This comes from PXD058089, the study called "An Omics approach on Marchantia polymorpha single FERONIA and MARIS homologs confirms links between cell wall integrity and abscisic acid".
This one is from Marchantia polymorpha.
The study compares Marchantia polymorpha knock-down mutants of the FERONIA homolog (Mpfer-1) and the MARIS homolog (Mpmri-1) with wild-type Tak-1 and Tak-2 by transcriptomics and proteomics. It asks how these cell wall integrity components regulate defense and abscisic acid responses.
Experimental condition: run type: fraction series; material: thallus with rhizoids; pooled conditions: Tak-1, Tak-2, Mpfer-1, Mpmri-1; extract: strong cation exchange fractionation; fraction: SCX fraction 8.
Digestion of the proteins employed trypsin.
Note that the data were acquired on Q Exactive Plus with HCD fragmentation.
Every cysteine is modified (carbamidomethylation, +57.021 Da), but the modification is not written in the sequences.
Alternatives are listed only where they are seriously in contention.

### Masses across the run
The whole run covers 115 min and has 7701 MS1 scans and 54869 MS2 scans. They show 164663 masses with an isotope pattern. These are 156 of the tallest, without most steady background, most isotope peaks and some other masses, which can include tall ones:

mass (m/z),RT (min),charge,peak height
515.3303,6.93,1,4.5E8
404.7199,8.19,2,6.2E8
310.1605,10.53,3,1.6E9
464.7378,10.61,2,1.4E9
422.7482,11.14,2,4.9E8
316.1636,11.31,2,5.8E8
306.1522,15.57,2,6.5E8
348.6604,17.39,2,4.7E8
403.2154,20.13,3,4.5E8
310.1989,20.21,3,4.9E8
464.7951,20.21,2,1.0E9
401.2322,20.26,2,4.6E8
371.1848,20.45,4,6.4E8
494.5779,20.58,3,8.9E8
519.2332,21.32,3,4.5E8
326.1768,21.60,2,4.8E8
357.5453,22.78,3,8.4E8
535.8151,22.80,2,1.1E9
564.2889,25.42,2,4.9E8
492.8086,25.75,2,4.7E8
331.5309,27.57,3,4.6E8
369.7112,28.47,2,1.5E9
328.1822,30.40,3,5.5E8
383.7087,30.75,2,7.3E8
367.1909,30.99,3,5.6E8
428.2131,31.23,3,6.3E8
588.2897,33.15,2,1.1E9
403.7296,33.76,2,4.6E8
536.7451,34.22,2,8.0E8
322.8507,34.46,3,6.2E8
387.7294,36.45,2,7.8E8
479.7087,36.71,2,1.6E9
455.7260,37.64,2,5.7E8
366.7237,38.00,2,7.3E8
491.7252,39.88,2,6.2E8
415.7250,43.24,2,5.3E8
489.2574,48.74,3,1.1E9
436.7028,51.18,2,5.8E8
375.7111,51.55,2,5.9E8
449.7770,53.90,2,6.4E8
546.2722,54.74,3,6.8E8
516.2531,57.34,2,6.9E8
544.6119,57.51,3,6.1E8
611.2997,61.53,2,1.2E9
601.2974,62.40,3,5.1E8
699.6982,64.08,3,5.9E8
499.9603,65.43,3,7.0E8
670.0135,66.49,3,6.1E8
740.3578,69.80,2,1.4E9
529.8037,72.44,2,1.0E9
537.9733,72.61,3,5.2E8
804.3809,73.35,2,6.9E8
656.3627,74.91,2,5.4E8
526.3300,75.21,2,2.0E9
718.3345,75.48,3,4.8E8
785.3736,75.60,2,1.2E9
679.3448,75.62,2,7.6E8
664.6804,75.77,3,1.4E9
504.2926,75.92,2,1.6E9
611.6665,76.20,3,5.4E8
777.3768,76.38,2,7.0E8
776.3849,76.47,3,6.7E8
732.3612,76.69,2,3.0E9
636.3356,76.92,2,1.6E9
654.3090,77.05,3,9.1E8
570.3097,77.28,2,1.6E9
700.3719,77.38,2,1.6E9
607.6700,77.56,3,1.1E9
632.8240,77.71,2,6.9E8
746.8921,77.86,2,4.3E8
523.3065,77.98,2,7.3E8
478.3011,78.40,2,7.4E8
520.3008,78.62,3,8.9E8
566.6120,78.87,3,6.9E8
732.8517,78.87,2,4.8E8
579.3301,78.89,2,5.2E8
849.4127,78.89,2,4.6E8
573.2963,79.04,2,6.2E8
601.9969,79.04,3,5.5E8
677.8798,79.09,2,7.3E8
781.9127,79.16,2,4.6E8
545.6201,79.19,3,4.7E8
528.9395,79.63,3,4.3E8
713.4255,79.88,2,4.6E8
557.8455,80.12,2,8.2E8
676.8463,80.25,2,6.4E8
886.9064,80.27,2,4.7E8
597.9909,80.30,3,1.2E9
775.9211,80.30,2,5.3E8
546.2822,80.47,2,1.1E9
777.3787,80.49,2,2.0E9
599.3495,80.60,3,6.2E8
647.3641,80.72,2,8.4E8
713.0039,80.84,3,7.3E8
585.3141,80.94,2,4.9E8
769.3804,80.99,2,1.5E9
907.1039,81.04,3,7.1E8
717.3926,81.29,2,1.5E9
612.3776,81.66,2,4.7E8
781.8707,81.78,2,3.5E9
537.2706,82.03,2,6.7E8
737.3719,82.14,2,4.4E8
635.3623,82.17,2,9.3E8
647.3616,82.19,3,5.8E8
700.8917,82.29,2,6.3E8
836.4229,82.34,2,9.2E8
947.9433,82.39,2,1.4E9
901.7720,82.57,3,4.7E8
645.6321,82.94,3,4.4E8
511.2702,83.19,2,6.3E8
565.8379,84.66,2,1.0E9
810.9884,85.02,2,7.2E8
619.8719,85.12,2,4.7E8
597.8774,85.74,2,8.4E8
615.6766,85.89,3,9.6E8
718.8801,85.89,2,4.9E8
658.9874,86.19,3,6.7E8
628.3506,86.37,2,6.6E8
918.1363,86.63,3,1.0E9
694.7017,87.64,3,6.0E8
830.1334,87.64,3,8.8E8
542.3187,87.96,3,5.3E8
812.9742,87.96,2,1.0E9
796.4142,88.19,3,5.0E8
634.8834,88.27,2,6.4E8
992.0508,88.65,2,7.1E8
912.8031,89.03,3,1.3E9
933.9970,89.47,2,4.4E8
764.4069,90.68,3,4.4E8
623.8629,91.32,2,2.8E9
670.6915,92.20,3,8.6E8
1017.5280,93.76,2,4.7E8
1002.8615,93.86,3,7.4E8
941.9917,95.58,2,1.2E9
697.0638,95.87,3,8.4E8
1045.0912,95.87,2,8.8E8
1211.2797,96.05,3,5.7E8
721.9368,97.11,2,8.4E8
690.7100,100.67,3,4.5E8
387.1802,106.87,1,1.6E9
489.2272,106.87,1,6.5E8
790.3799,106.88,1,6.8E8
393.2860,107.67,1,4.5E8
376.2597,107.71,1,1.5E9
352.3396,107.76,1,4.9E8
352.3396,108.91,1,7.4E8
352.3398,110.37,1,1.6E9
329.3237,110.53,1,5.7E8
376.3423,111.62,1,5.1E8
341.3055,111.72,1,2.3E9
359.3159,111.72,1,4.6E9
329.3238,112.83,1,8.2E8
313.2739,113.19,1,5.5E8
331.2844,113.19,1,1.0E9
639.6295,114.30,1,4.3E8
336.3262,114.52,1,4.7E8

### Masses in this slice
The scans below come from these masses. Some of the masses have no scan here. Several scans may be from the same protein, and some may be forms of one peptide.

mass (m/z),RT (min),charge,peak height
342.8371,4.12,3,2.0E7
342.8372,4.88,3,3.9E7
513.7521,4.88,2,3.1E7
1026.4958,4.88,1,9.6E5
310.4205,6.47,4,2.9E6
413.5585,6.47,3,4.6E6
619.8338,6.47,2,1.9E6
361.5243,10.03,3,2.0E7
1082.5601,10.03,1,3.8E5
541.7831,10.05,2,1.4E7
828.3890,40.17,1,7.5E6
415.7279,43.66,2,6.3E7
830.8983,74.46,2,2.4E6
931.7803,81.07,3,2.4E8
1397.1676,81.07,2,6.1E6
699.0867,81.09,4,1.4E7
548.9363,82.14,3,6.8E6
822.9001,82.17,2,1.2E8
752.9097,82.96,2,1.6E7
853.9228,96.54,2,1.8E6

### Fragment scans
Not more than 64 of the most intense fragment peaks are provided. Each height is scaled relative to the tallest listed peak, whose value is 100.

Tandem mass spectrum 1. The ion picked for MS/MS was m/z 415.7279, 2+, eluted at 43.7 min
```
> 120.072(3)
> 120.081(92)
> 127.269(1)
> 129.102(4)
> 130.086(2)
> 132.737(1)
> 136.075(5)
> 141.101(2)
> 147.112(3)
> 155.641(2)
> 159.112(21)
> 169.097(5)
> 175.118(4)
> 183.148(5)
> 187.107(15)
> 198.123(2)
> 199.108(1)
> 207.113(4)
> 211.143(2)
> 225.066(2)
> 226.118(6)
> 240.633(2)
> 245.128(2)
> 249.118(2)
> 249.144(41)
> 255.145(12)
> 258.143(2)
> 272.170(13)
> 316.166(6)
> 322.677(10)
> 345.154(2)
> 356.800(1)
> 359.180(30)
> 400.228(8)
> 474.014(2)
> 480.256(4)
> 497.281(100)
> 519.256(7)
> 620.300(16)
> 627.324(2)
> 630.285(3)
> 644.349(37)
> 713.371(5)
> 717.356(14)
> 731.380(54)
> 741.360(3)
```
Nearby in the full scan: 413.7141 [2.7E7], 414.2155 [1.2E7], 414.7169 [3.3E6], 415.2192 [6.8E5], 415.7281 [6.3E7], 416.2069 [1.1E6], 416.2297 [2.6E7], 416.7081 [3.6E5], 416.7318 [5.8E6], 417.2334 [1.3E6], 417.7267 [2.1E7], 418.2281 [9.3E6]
Likeliest peptide: VSFPQPR (99%)
Identified fragments: {"y1+": 175.118, "y2+": 272.170, "y3+": 400.228, "y4+": 497.281, "y4++": 249.144, "y5+": 644.349, "y5++": 322.677, "y6+": 731.380, "b2+": 187.107, "y2-NH3+": 255.145, "y4-NH3+": 480.256, "y4-NH3++": 240.633, "y5-NH3+": 627.324, "y6-H2O+": 713.371, "b2-H2O+": 169.097, "b3-H2O+": 316.166, "a2+": 159.112, "int(PQ-CO)": 198.123, "int(PQ)": 226.118, "int(FP)": 245.128, "Imm-F": 120.081}

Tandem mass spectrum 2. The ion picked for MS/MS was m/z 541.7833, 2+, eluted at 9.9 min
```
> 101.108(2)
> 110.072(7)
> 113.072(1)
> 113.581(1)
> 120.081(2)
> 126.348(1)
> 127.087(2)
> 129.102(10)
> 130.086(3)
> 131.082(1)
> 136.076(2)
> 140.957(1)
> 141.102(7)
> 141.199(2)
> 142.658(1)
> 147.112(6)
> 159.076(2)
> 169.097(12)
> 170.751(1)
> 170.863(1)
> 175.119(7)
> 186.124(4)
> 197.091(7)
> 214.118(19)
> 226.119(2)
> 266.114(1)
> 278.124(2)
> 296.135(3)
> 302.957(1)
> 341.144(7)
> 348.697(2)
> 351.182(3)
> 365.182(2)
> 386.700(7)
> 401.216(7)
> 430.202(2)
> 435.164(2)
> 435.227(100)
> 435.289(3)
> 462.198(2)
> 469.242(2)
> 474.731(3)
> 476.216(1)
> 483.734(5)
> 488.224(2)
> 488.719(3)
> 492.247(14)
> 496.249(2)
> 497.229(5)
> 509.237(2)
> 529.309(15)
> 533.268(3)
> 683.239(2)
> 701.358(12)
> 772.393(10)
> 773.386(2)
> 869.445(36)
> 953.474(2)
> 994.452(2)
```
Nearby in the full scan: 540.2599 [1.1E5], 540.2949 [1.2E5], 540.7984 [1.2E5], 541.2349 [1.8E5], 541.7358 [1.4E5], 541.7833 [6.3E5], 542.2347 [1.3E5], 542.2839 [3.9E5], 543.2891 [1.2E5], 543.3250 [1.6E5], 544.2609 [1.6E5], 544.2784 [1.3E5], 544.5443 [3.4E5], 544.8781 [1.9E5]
Likeliest peptide: VNPAGDKPER (99%)
Identified fragments: {"y1+": 175.119, "y3+": 401.216, "y4+": 529.309, "y6+": 701.358, "y6++": 351.182, "y7+": 772.393, "y7++": 386.700, "y8+": 869.445, "y8++": 435.227, "y9++": 492.247, "b2+": 214.118, "y9-NH3++": 483.734, "b2-NH3+": 197.091, "b4-NH3+": 365.182, "a2+": 186.124, "parent-NH3++": 533.268, "int(PA-CO)": 141.102, "int(PA)": 169.097, "int(PAG)": 226.119, "int(PAGD)": 341.144, "int(PAGDK)": 469.242, "Imm-K": 101.108}

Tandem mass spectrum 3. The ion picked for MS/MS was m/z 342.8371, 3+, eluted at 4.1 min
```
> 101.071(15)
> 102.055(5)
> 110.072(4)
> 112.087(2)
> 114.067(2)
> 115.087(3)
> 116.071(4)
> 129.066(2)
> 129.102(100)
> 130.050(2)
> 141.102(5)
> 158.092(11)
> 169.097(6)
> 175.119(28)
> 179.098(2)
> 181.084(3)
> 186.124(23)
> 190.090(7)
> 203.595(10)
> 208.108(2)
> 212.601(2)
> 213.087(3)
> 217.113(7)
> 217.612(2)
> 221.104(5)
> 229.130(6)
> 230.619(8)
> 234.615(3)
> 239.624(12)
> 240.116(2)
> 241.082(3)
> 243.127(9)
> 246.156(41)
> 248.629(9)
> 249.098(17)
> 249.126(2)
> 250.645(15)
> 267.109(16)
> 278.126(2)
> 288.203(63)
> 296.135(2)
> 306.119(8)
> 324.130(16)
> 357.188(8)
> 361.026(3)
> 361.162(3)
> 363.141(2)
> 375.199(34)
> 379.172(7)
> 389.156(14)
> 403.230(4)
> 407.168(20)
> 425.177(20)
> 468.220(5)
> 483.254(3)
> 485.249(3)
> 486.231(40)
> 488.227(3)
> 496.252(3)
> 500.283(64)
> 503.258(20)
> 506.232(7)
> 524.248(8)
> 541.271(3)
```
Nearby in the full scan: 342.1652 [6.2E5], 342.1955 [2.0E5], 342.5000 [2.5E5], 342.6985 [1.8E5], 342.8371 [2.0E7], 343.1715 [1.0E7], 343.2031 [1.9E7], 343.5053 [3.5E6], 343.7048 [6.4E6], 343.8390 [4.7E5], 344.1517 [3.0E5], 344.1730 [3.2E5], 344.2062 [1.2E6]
Likeliest peptide: EHGTVQEAR (99%)
Identified fragments: {"y1+": 175.119, "y2+": 246.156, "y3+": 375.199, "y4+": 503.258, "b2+": 267.109, "b3+": 324.130, "b4+": 425.177, "b5+": 524.248, "y1-NH3+": 158.092, "y2-NH3+": 229.130, "y3-H2O+": 357.188, "y3-H2O++": 179.098, "y4-H2O+": 485.249, "y4-NH3+": 486.231, "y4-H2O++": 243.127, "b2-H2O+": 249.098, "b3-H2O+": 306.119, "b4-H2O+": 407.168, "b5-H2O+": 506.232, "a1+": 102.055, "a3+": 296.135, "a5+": 496.252, "Imm-Q": 101.071, "Imm-H": 110.072, "Imm-R-NH3": 112.087}

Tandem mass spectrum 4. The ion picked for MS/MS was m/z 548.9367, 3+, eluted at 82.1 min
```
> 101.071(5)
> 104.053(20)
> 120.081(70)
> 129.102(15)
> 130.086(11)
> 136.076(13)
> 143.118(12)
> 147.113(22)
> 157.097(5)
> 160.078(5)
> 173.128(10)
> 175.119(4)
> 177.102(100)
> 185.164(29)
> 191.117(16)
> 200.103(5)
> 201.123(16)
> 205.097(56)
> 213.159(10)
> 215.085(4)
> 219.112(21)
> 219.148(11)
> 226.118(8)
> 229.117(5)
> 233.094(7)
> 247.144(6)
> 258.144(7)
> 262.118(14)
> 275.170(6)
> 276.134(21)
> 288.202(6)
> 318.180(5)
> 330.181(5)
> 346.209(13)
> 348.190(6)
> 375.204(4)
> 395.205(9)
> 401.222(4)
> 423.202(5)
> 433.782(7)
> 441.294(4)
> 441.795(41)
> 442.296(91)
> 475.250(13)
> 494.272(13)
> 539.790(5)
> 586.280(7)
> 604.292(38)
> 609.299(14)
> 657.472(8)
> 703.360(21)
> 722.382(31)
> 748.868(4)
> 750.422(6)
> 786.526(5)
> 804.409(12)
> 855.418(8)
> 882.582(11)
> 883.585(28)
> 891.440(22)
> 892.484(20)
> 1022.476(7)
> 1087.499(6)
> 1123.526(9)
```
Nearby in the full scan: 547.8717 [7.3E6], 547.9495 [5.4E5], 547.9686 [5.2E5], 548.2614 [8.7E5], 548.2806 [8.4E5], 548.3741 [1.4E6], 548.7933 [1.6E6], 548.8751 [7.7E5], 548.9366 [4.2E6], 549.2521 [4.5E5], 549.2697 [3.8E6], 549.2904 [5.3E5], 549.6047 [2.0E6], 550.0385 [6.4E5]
Likeliest peptide: GFAFVTMSTVEEAQK (99%)
Identified fragments: {"y1+": 147.113, "y2+": 275.170, "y3+": 346.209, "y4+": 475.250, "y5+": 604.292, "y6+": 703.360, "y7+": 804.409, "y8+": 891.440, "y9+": 1022.476, "y10+": 1123.526, "b2+": 205.097, "b3+": 276.134, "b4+": 423.202, "y1-H2O+": 129.102, "y1-NH3+": 130.086, "y2-NH3+": 258.144, "y5-H2O+": 586.280, "a2+": 177.102, "int(VT-CO)": 173.128, "int(FA-CO)": 191.117, "int(AQ)": 200.103, "int(VT)": 201.123, "int(TM-H2O)": 215.085, "int(FA)": 219.112, "int(FV-CO)": 219.148, "int(VE)": 229.117, "int(TM)": 233.094, "int(FV)": 247.144, "int(AFV)": 318.180, "int(FVT-H2O)": 330.181, "int(FVT)": 348.190, "Imm-Q": 101.071, "Imm-M": 104.053, "Imm-F": 120.081}
Further peaks fit a co-eluting peptide: GFGILDVGYR, 2+, precursor 548.79. Ions: y1+ 175.119, b3+ 262.118, b4+ 375.204, y3+ 395.205, y4+ 494.272, y5+ 609.299, y6+ 722.382, y8+ 892.484

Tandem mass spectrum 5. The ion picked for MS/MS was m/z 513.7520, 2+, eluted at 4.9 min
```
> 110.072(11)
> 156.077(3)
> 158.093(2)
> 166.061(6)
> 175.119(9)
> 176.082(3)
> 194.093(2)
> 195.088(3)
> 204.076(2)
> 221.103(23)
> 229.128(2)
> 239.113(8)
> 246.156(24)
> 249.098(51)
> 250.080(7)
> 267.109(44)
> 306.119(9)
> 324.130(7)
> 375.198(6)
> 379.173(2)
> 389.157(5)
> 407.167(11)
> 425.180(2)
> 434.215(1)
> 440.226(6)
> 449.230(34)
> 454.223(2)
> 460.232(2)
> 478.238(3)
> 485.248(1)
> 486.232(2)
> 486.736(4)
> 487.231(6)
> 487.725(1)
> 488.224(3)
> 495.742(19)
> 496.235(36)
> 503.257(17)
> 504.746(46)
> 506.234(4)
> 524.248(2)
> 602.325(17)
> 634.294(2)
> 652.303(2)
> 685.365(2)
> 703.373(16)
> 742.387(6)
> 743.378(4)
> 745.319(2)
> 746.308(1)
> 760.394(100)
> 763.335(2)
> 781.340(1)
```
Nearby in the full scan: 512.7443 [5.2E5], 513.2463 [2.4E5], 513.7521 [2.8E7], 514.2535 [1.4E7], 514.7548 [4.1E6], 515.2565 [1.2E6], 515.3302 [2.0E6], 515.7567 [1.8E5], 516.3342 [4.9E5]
The same neutral mass as scan 3, at another charge. The peaks in common include that scan's b2+, b3+, b4+, b5+, y1+, y2+, y3+ and y4+.
Likeliest peptide: EHGTVQEAR (99%)
Identified fragments: {"y1+": 175.119, "y2+": 246.156, "y3+": 375.198, "y4+": 503.257, "y5+": 602.325, "y6+": 703.373, "y7+": 760.394, "y8++": 449.230, "b2+": 267.109, "b3+": 324.130, "b4+": 425.180, "b5+": 524.248, "b6+": 652.303, "b7+": 781.340, "y1-NH3+": 158.093, "y2-NH3+": 229.128, "y4-H2O+": 485.248, "y4-NH3+": 486.232, "y6-H2O+": 685.365, "y7-H2O+": 742.387, "y8-H2O++": 440.226, "b2-H2O+": 249.098, "b3-H2O+": 306.119, "b4-H2O+": 407.167, "b5-H2O+": 506.234, "b6-H2O+": 634.294, "b7-H2O+": 763.335, "a2+": 239.113, "parent-H2O++": 504.746, "int(HG)": 195.088, "Imm-H": 110.072}

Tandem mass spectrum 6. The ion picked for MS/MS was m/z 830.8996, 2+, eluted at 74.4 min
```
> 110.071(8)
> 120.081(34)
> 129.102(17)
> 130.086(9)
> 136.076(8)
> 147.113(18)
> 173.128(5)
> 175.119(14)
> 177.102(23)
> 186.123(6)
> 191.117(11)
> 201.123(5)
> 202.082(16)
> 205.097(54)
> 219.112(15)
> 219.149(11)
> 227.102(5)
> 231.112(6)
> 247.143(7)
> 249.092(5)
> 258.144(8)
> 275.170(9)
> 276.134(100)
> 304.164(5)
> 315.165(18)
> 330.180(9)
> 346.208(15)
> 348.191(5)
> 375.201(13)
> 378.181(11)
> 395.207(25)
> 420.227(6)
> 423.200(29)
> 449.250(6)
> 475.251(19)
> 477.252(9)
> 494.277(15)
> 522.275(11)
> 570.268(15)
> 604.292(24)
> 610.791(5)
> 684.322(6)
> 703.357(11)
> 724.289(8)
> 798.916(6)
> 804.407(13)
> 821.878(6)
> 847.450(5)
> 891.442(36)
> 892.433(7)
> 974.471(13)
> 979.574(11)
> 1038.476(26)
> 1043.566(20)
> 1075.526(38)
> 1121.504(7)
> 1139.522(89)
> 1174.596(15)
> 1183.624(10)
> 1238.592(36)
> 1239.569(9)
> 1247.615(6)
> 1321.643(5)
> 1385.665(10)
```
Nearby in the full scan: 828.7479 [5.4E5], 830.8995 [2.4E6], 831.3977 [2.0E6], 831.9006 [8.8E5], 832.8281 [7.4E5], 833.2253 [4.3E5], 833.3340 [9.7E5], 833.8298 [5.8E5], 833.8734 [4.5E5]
Relative to scan 4, the neutral mass is about 16.00 Da heavier. The peaks in common include that scan's y1+, y2+, y3+, y4+, y5+, y6+, y7+ and y8+. Moved by the same mass: that scan's y9+ to 1038.476, y10+ to 1139.522.
Likeliest peptide: GFAFVTM[Oxidation]STVEEAQK (99%)
Identified fragments: {"y1+": 147.113, "y2+": 275.170, "y3+": 346.208, "y4+": 475.251, "y5+": 604.292, "y6+": 703.357, "y7+": 804.407, "y8+": 891.442, "y9+": 1038.476, "y10+": 1139.522, "y10++": 570.268, "y11+": 1238.592, "y12+": 1385.665, "b2+": 205.097, "b3+": 276.134, "b4+": 423.200, "b5+": 522.275, "y1-H2O+": 129.102, "y1-NH3+": 130.086, "y2-NH3+": 258.144, "y9-CH4SO+": 974.471, "y10-CH4SO+": 1075.526, "y10-H2O+": 1121.504, "y11-CH4SO+": 1174.596, "y11-H2O++": 610.791, "y12-H2O++": 684.322, "a2+": 177.102, "a4+": 395.207, "a5+": 494.277, "int(VT-CO)": 173.128, "int(FA-CO)": 191.117, "int(VT)": 201.123, "int(FA)": 219.112, "int(FV-CO)": 219.149, "int(FV)": 247.143, "int(TM[Oxidation])": 249.092, "int(FVT-H2O)": 330.180, "int(FVT)": 348.191, "Imm-F": 120.081}

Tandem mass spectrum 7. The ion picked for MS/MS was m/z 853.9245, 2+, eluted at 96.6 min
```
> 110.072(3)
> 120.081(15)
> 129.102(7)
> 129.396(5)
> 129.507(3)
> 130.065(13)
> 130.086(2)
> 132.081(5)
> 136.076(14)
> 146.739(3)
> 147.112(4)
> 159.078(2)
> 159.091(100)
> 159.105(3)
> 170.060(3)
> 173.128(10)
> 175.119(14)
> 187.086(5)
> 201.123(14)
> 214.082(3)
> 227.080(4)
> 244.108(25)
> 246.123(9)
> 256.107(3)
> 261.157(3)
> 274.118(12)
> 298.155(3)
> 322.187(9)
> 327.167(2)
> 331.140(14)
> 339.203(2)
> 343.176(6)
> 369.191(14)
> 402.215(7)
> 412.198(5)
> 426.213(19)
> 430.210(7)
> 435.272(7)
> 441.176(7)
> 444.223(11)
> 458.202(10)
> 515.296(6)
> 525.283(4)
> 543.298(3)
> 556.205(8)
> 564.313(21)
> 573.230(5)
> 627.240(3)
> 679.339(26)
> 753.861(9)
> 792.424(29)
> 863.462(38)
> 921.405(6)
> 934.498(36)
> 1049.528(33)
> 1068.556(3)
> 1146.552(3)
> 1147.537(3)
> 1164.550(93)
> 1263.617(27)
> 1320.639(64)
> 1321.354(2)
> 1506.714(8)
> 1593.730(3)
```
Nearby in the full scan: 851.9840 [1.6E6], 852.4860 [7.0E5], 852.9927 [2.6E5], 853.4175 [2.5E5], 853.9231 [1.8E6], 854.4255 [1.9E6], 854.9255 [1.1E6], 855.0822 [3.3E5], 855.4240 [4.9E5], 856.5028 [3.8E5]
Likeliest peptide: LSWGVDDAALDELFR (99%)
Identified fragments: {"y1+": 175.119, "y2+": 322.187, "y3+": 435.272, "y4+": 564.313, "y5+": 679.339, "y6+": 792.424, "y7+": 863.462, "y8+": 934.498, "y9+": 1049.528, "y10+": 1164.550, "y11+": 1263.617, "y12+": 1320.639, "y13+": 1506.714, "y13++": 753.861, "b2+": 201.123, "b4+": 444.223, "b3-H2O+": 369.191, "b4-H2O+": 426.213, "b5-H2O+": 525.283, "a2+": 173.128, "int(WG)": 244.108, "int(SW-CO)": 246.123, "int(SW-H2O)": 256.107, "int(LF)": 261.157, "int(SW)": 274.118, "int(SWG)": 331.140, "int(WGV)": 343.176, "int(SWGV)": 430.210, "int(WGVD)": 458.202, "Imm-F": 120.081, "Imm-W": 159.091}

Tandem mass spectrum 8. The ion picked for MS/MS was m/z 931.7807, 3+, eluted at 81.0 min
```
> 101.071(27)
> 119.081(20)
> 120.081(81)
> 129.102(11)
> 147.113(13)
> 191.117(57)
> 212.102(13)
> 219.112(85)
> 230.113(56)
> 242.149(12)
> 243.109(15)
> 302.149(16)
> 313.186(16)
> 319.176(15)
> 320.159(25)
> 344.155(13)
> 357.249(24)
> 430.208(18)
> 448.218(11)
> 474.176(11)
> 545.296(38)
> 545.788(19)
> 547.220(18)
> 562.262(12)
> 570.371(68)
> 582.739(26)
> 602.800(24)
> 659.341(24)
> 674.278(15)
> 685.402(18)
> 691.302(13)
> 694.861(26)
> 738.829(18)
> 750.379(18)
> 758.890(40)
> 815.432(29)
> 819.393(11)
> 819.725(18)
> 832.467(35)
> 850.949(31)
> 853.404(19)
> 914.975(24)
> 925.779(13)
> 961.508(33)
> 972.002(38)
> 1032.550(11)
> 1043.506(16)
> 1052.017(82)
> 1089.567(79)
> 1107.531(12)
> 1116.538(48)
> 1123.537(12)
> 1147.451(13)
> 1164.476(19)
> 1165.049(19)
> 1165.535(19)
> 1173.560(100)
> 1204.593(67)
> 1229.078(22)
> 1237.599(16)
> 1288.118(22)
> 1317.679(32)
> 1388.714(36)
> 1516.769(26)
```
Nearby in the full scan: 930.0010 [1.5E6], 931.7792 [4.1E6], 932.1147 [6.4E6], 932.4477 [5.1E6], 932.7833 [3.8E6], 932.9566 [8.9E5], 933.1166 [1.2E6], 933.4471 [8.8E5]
Likeliest peptide: FATQNECNQAIQALDGAEFDGRPLK (99%)
Identified fragments: {"y1+": 147.113, "y3+": 357.249, "y5+": 570.371, "y6+": 685.402, "y7+": 832.467, "y8+": 961.508, "y9+": 1032.550, "y10+": 1089.567, "y11+": 1204.593, "y11++": 602.800, "y12+": 1317.679, "y12++": 659.341, "y13+": 1388.714, "y13++": 694.861, "y14+": 1516.769, "y14++": 758.890, "y15++": 815.432, "y16++": 850.949, "y17++": 914.975, "y18++": 972.002, "y19++": 1052.017, "y20++": 1116.538, "y21++": 1173.560, "y22++": 1237.599, "y23++": 1288.118, "b2+": 219.112, "b3+": 320.159, "b4+": 448.218, "b5+": 562.262, "b6+": 691.302, "b10+": 1164.476, "y1-H2O+": 129.102, "y14-NH3++": 750.379, "y19-NH3++": 1043.506, "y20-H2O++": 1107.531, "y21-NH3++": 1165.049, "y22-NH3++": 1229.078, "b3-H2O+": 302.149, "b4-H2O+": 430.208, "b6-NH3+": 674.278, "b10-NH3+": 1147.451, "a2+": 191.117, "parent-H2O+++": 925.779, "int(TQ-H2O)": 212.102, "int(TQ)": 230.113, "int(IQ)": 242.149, "int(QN)": 243.109, "int(QAI)": 313.186, "int(TQN)": 344.155, "int(CNQA)": 474.176, "Imm-Q": 101.071, "Imm-F": 120.081}

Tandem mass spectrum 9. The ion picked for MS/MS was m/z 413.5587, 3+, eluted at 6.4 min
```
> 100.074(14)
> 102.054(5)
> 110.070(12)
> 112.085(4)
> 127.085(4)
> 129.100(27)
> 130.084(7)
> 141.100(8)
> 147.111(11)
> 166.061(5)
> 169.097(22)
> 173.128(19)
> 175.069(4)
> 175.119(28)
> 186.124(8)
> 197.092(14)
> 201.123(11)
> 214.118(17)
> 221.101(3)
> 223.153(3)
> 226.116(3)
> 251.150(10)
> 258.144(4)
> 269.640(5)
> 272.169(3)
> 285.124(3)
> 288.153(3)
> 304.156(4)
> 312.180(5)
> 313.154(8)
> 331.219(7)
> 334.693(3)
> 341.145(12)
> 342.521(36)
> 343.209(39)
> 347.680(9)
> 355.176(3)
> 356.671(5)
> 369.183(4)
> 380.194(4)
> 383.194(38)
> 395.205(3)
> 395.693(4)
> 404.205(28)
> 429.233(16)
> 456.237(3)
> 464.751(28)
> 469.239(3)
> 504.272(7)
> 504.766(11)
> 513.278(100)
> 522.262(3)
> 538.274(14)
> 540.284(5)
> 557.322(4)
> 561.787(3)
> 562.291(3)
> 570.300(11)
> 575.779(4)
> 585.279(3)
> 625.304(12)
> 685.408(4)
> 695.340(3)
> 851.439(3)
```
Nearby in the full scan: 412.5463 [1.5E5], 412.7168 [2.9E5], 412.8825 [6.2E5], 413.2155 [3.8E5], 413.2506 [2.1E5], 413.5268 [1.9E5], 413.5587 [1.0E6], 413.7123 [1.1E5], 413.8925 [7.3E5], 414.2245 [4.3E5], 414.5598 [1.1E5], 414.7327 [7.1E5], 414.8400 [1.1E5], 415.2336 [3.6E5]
Relative to scan 2, the neutral mass is about 156.10 Da heavier. The peaks in common include scan 2's b2+ and y1+. Moved by the same mass, divided by the ion's charge: that scan's y4+ to 685.408 (y5+ here), y6++ to 429.233 (y7++ here), y7++ to 464.751 (y8++ here), y8++ to 513.278 (y9++ here), y9++ to 570.300 (y10++ here).
Likeliest peptide: VNPAGDKPERR (99%)
Identified fragments: {"y1+": 175.119, "y2+": 331.219, "y5+": 685.408, "y5++": 343.209, "y7++": 429.233, "y8++": 464.751, "y9++": 513.278, "y9+++": 342.521, "y10++": 570.300, "b2+": 214.118, "y4-NH3+": 540.284, "y5-NH3++": 334.693, "y8-NH3++": 456.237, "y9-H2O++": 504.272, "y9-NH3++": 504.766, "y10-NH3++": 561.787, "b2-NH3+": 197.092, "a2+": 186.124, "int(PA)": 169.097, "int(PAG)": 226.116, "int(PAGD)": 341.145, "int(PAGDK)": 469.239, "Imm-E": 102.054, "Imm-R-NH3": 112.085, "y10-NH3++ isotope": 562.291}

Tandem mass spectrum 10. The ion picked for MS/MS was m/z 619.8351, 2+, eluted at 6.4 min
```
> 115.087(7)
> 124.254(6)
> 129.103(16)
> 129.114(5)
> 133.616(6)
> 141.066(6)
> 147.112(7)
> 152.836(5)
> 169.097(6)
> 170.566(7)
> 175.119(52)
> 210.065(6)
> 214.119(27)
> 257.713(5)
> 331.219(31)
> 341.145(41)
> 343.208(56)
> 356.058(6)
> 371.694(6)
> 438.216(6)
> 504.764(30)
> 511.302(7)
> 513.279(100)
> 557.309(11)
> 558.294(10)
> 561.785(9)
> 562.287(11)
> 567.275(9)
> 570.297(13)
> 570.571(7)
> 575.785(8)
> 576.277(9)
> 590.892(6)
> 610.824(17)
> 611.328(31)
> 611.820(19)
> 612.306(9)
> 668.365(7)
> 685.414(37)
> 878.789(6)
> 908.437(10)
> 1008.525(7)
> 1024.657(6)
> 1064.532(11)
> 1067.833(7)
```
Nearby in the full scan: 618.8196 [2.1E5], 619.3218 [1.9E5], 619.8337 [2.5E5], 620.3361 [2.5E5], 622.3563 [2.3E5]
The same neutral mass as scan 9, in a different charge state and at about the same time. Recurring here: scan 9's b2+, y1+, y2+, y5+, y5++, y9++ and y10++.
Likeliest peptide: VNPAGDKPERR (95%)
Identified fragments: {"y1+": 175.119, "y2+": 331.219, "y4+": 557.309, "y5+": 685.414, "y5++": 343.208, "y9++": 513.279, "y10++": 570.297, "b2+": 214.119, "b9+": 908.437, "b10+": 1064.532, "y9-NH3+": 1008.525, "y9-NH3++": 504.764, "y10-NH3++": 561.785, "parent-H2O++": 610.824, "parent-NH3++": 611.328, "int(PA)": 169.097, "int(PAGD)": 341.145, "Imm-R": 129.114, "y10-NH3++ isotope": 562.287}

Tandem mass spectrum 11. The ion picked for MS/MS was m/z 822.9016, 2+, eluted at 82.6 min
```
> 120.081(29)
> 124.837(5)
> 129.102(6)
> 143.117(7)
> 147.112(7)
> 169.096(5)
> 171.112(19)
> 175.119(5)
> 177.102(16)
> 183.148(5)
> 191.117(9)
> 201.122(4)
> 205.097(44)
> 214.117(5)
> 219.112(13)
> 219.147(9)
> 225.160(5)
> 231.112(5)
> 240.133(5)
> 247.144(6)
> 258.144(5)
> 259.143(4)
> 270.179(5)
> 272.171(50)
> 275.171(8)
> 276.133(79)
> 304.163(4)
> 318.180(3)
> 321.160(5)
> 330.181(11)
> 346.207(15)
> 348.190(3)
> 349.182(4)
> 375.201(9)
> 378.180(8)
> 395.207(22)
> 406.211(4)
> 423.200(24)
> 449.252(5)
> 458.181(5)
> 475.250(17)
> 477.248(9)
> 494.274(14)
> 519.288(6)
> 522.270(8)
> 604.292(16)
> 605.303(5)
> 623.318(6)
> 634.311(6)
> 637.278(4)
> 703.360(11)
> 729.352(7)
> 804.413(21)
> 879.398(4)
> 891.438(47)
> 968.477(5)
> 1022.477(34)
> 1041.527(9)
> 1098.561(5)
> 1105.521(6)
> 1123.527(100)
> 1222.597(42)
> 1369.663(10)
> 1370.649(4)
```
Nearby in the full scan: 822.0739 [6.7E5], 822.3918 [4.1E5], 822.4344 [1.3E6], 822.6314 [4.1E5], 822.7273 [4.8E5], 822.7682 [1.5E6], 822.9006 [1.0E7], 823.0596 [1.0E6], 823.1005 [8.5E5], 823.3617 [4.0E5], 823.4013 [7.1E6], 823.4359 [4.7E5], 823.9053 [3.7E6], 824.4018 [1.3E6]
Same neutral mass as scan 4, at another charge and at about the same time. Shared peaks include scan 4's y3+, y4+, y5+, y6+, y7+, y8+, y9+ and y10+.
Likeliest peptide: GFAFVTMSTVEEAQK (99%)
Identified fragments: {"y1+": 147.112, "y2+": 275.171, "y3+": 346.207, "y4+": 475.250, "y5+": 604.292, "y6+": 703.360, "y7+": 804.413, "y8+": 891.438, "y9+": 1022.477, "y10+": 1123.527, "y11+": 1222.597, "y12+": 1369.663, "b2+": 205.097, "b3+": 276.133, "b4+": 423.200, "b5+": 522.270, "b6+": 623.318, "y1-H2O+": 129.102, "y2-NH3+": 258.144, "y10-H2O+": 1105.521, "b6-H2O+": 605.303, "a2+": 177.102, "a4+": 395.207, "a5+": 494.274, "int(FA-CO)": 191.117, "int(VT)": 201.122, "int(FA)": 219.112, "int(FV-CO)": 219.147, "int(FV)": 247.144, "int(AFV)": 318.180, "int(FVT-H2O)": 330.181, "int(FVT)": 348.190, "Imm-F": 120.081}

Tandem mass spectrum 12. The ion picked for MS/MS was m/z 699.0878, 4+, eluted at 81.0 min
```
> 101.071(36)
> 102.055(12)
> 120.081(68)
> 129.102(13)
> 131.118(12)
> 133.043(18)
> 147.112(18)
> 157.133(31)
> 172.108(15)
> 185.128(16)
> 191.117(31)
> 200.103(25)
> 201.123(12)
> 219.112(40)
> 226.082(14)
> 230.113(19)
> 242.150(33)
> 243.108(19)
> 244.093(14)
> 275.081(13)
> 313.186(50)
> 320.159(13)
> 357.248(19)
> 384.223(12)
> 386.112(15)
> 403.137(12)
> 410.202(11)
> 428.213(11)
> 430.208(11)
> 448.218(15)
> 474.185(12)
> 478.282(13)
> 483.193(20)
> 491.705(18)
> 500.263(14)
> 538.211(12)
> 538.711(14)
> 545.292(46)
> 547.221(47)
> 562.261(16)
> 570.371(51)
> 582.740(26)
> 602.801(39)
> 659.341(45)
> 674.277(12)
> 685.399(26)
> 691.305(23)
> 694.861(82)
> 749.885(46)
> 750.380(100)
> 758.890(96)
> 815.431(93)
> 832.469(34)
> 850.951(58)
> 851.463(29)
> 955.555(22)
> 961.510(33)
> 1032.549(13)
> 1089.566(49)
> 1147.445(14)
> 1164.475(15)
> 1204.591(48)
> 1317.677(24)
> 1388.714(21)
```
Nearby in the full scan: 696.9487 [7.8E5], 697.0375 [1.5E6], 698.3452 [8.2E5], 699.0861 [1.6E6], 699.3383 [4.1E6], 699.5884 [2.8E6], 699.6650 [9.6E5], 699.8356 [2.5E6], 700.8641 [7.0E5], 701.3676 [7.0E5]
Same neutral mass as scan 8, in a different charge state and at about the same time. The peaks in common include that scan's y11++, y12+, y12++, y13+, y13++, y14++, y15++ and y16++.
Likeliest peptide: FATQNECNQAIQALDGAEFDGRPLK (99%)
Identified fragments: {"y1+": 147.112, "y3+": 357.248, "y5+": 570.371, "y6+": 685.399, "y7+": 832.469, "y8+": 961.510, "y9+": 1032.549, "y10+": 1089.566, "y10++": 545.292, "y11+": 1204.591, "y11++": 602.801, "y12+": 1317.677, "y12++": 659.341, "y13+": 1388.714, "y13++": 694.861, "y14++": 758.890, "y15++": 815.431, "y16++": 850.951, "b2+": 219.112, "b3+": 320.159, "b4+": 448.218, "b5+": 562.261, "b6+": 691.305, "b10+": 1164.475, "y1-H2O+": 129.102, "y14-H2O++": 749.885, "y14-NH3++": 750.380, "b4-H2O+": 430.208, "b6-NH3+": 674.277, "b10-NH3+": 1147.445, "a2+": 191.117, "int(AI-CO)": 157.133, "int(QA-CO)": 172.108, "int(AI)": 185.128, "int(QA)": 200.103, "int(NE-H2O)": 226.082, "int(TQ)": 230.113, "int(IQ)": 242.150, "int(QN)": 243.108, "int(NE)": 244.093, "int(CN)": 275.081, "int(QAI)": 313.186, "int(AIQA)": 384.223, "int(CNQ)": 403.137, "int(QALD)": 428.213, "Imm-Q": 101.071, "Imm-E": 102.055, "Imm-F": 120.081, "Imm-C(cam)": 133.043}

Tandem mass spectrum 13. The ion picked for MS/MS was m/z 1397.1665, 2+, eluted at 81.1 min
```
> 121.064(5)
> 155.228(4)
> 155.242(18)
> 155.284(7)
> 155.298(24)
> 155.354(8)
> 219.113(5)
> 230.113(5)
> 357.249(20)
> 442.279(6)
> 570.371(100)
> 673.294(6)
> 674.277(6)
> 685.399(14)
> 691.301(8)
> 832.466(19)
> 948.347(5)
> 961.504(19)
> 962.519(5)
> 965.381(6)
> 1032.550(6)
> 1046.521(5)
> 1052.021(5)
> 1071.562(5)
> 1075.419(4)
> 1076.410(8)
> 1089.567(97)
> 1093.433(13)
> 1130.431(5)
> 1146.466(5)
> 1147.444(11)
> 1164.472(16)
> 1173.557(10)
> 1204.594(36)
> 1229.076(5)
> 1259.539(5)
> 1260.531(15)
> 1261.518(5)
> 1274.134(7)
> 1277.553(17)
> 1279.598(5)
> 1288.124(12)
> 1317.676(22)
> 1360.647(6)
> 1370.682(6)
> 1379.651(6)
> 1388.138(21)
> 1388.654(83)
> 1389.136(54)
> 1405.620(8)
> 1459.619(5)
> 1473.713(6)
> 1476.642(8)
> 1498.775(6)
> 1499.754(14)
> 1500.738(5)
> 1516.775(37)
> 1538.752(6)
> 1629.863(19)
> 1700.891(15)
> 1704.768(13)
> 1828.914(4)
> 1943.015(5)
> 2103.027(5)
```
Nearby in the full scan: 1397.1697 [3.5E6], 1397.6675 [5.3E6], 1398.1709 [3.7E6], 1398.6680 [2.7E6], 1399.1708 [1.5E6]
The same neutral mass as scan 8, in a different charge state and at about the same time. Recurring here: that scan's y9+, y10+, y11+, y12+, y14+, y19++, y21++ and y23++.
Likeliest peptide: FATQNECNQAIQALDGAEFDGRPLK (99%)
Identified fragments: {"y3+": 357.249, "y5+": 570.371, "y6+": 685.399, "y7+": 832.466, "y8+": 961.504, "y9+": 1032.550, "y10+": 1089.567, "y11+": 1204.594, "y12+": 1317.676, "y14+": 1516.775, "y15+": 1629.863, "y16+": 1700.891, "y18+": 1943.015, "y19+": 2103.027, "y19++": 1052.021, "y21++": 1173.557, "y23++": 1288.124, "b2+": 219.113, "b6+": 691.301, "b8+": 965.381, "b9+": 1093.433, "b10+": 1164.472, "b11+": 1277.553, "b12+": 1405.620, "b13+": 1476.642, "b15+": 1704.768, "y10-H2O+": 1071.562, "y14-H2O+": 1498.775, "y14-NH3+": 1499.754, "y22-NH3++": 1229.076, "y23-NH3++": 1279.598, "b6-H2O+": 673.294, "b6-NH3+": 674.277, "b8-NH3+": 948.347, "b9-H2O+": 1075.419, "b9-NH3+": 1076.410, "b10-H2O+": 1146.466, "b10-NH3+": 1147.444, "b11-H2O+": 1259.539, "b11-NH3+": 1260.531, "b13-NH3+": 1459.619, "parent-NH3++": 1388.654, "int(TQ)": 230.113}

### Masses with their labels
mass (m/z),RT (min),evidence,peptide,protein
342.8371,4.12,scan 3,EHGTVQEAR,RRM domain-containing protein (A0AAF6B4H0)
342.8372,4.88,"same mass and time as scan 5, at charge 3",EHGTVQEAR,RRM domain-containing protein (A0AAF6B4H0)
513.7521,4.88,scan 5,EHGTVQEAR,RRM domain-containing protein (A0AAF6B4H0)
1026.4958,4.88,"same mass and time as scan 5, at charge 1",EHGTVQEAR,RRM domain-containing protein (A0AAF6B4H0)
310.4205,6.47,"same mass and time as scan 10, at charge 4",VNPAGDKPERR,RRM domain-containing protein (A0AAF6B4H0)
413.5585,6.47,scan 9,VNPAGDKPERR,RRM domain-containing protein (A0AAF6B4H0)
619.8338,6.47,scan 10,VNPAGDKPERR,RRM domain-containing protein (A0AAF6B4H0)
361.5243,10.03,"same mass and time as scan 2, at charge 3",VNPAGDKPER,RRM domain-containing protein (A0AAF6B4H0)
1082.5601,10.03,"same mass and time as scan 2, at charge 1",VNPAGDKPER,RRM domain-containing protein (A0AAF6B4H0)
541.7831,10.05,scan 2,VNPAGDKPER,RRM domain-containing protein (A0AAF6B4H0)
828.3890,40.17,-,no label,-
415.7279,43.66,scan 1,VSFPQPR,RRM domain-containing protein (A0AAF6B4H0)
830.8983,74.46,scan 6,GFAFVTM[Oxidation]STVEEAQK,RRM domain-containing protein (A0AAF6B4H0)
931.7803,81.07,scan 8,FATQNECNQAIQALDGAEFDGRPLK,RRM domain-containing protein (A0AAF6B4H0)
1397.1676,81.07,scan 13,FATQNECNQAIQALDGAEFDGRPLK,RRM domain-containing protein (A0AAF6B4H0)
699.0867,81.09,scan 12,FATQNECNQAIQALDGAEFDGRPLK,RRM domain-containing protein (A0AAF6B4H0)
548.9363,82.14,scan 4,GFAFVTMSTVEEAQK,RRM domain-containing protein (A0AAF6B4H0)
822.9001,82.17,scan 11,GFAFVTMSTVEEAQK,RRM domain-containing protein (A0AAF6B4H0)
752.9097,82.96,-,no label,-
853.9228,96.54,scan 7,LSWGVDDAALDELFR,RRM domain-containing protein (A0AAF6B4H0)

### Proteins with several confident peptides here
- Scans 1, 2, 3, 4, 5, 6, 7, 8, 9, 10, 11, 12 and 13: 7 peptides of RRM domain-containing protein (Mp_3g24820, A0AAF6B4H0). These scans cover residues 127-141, 158-164, 204-227 and 245-280 of its 285 residues.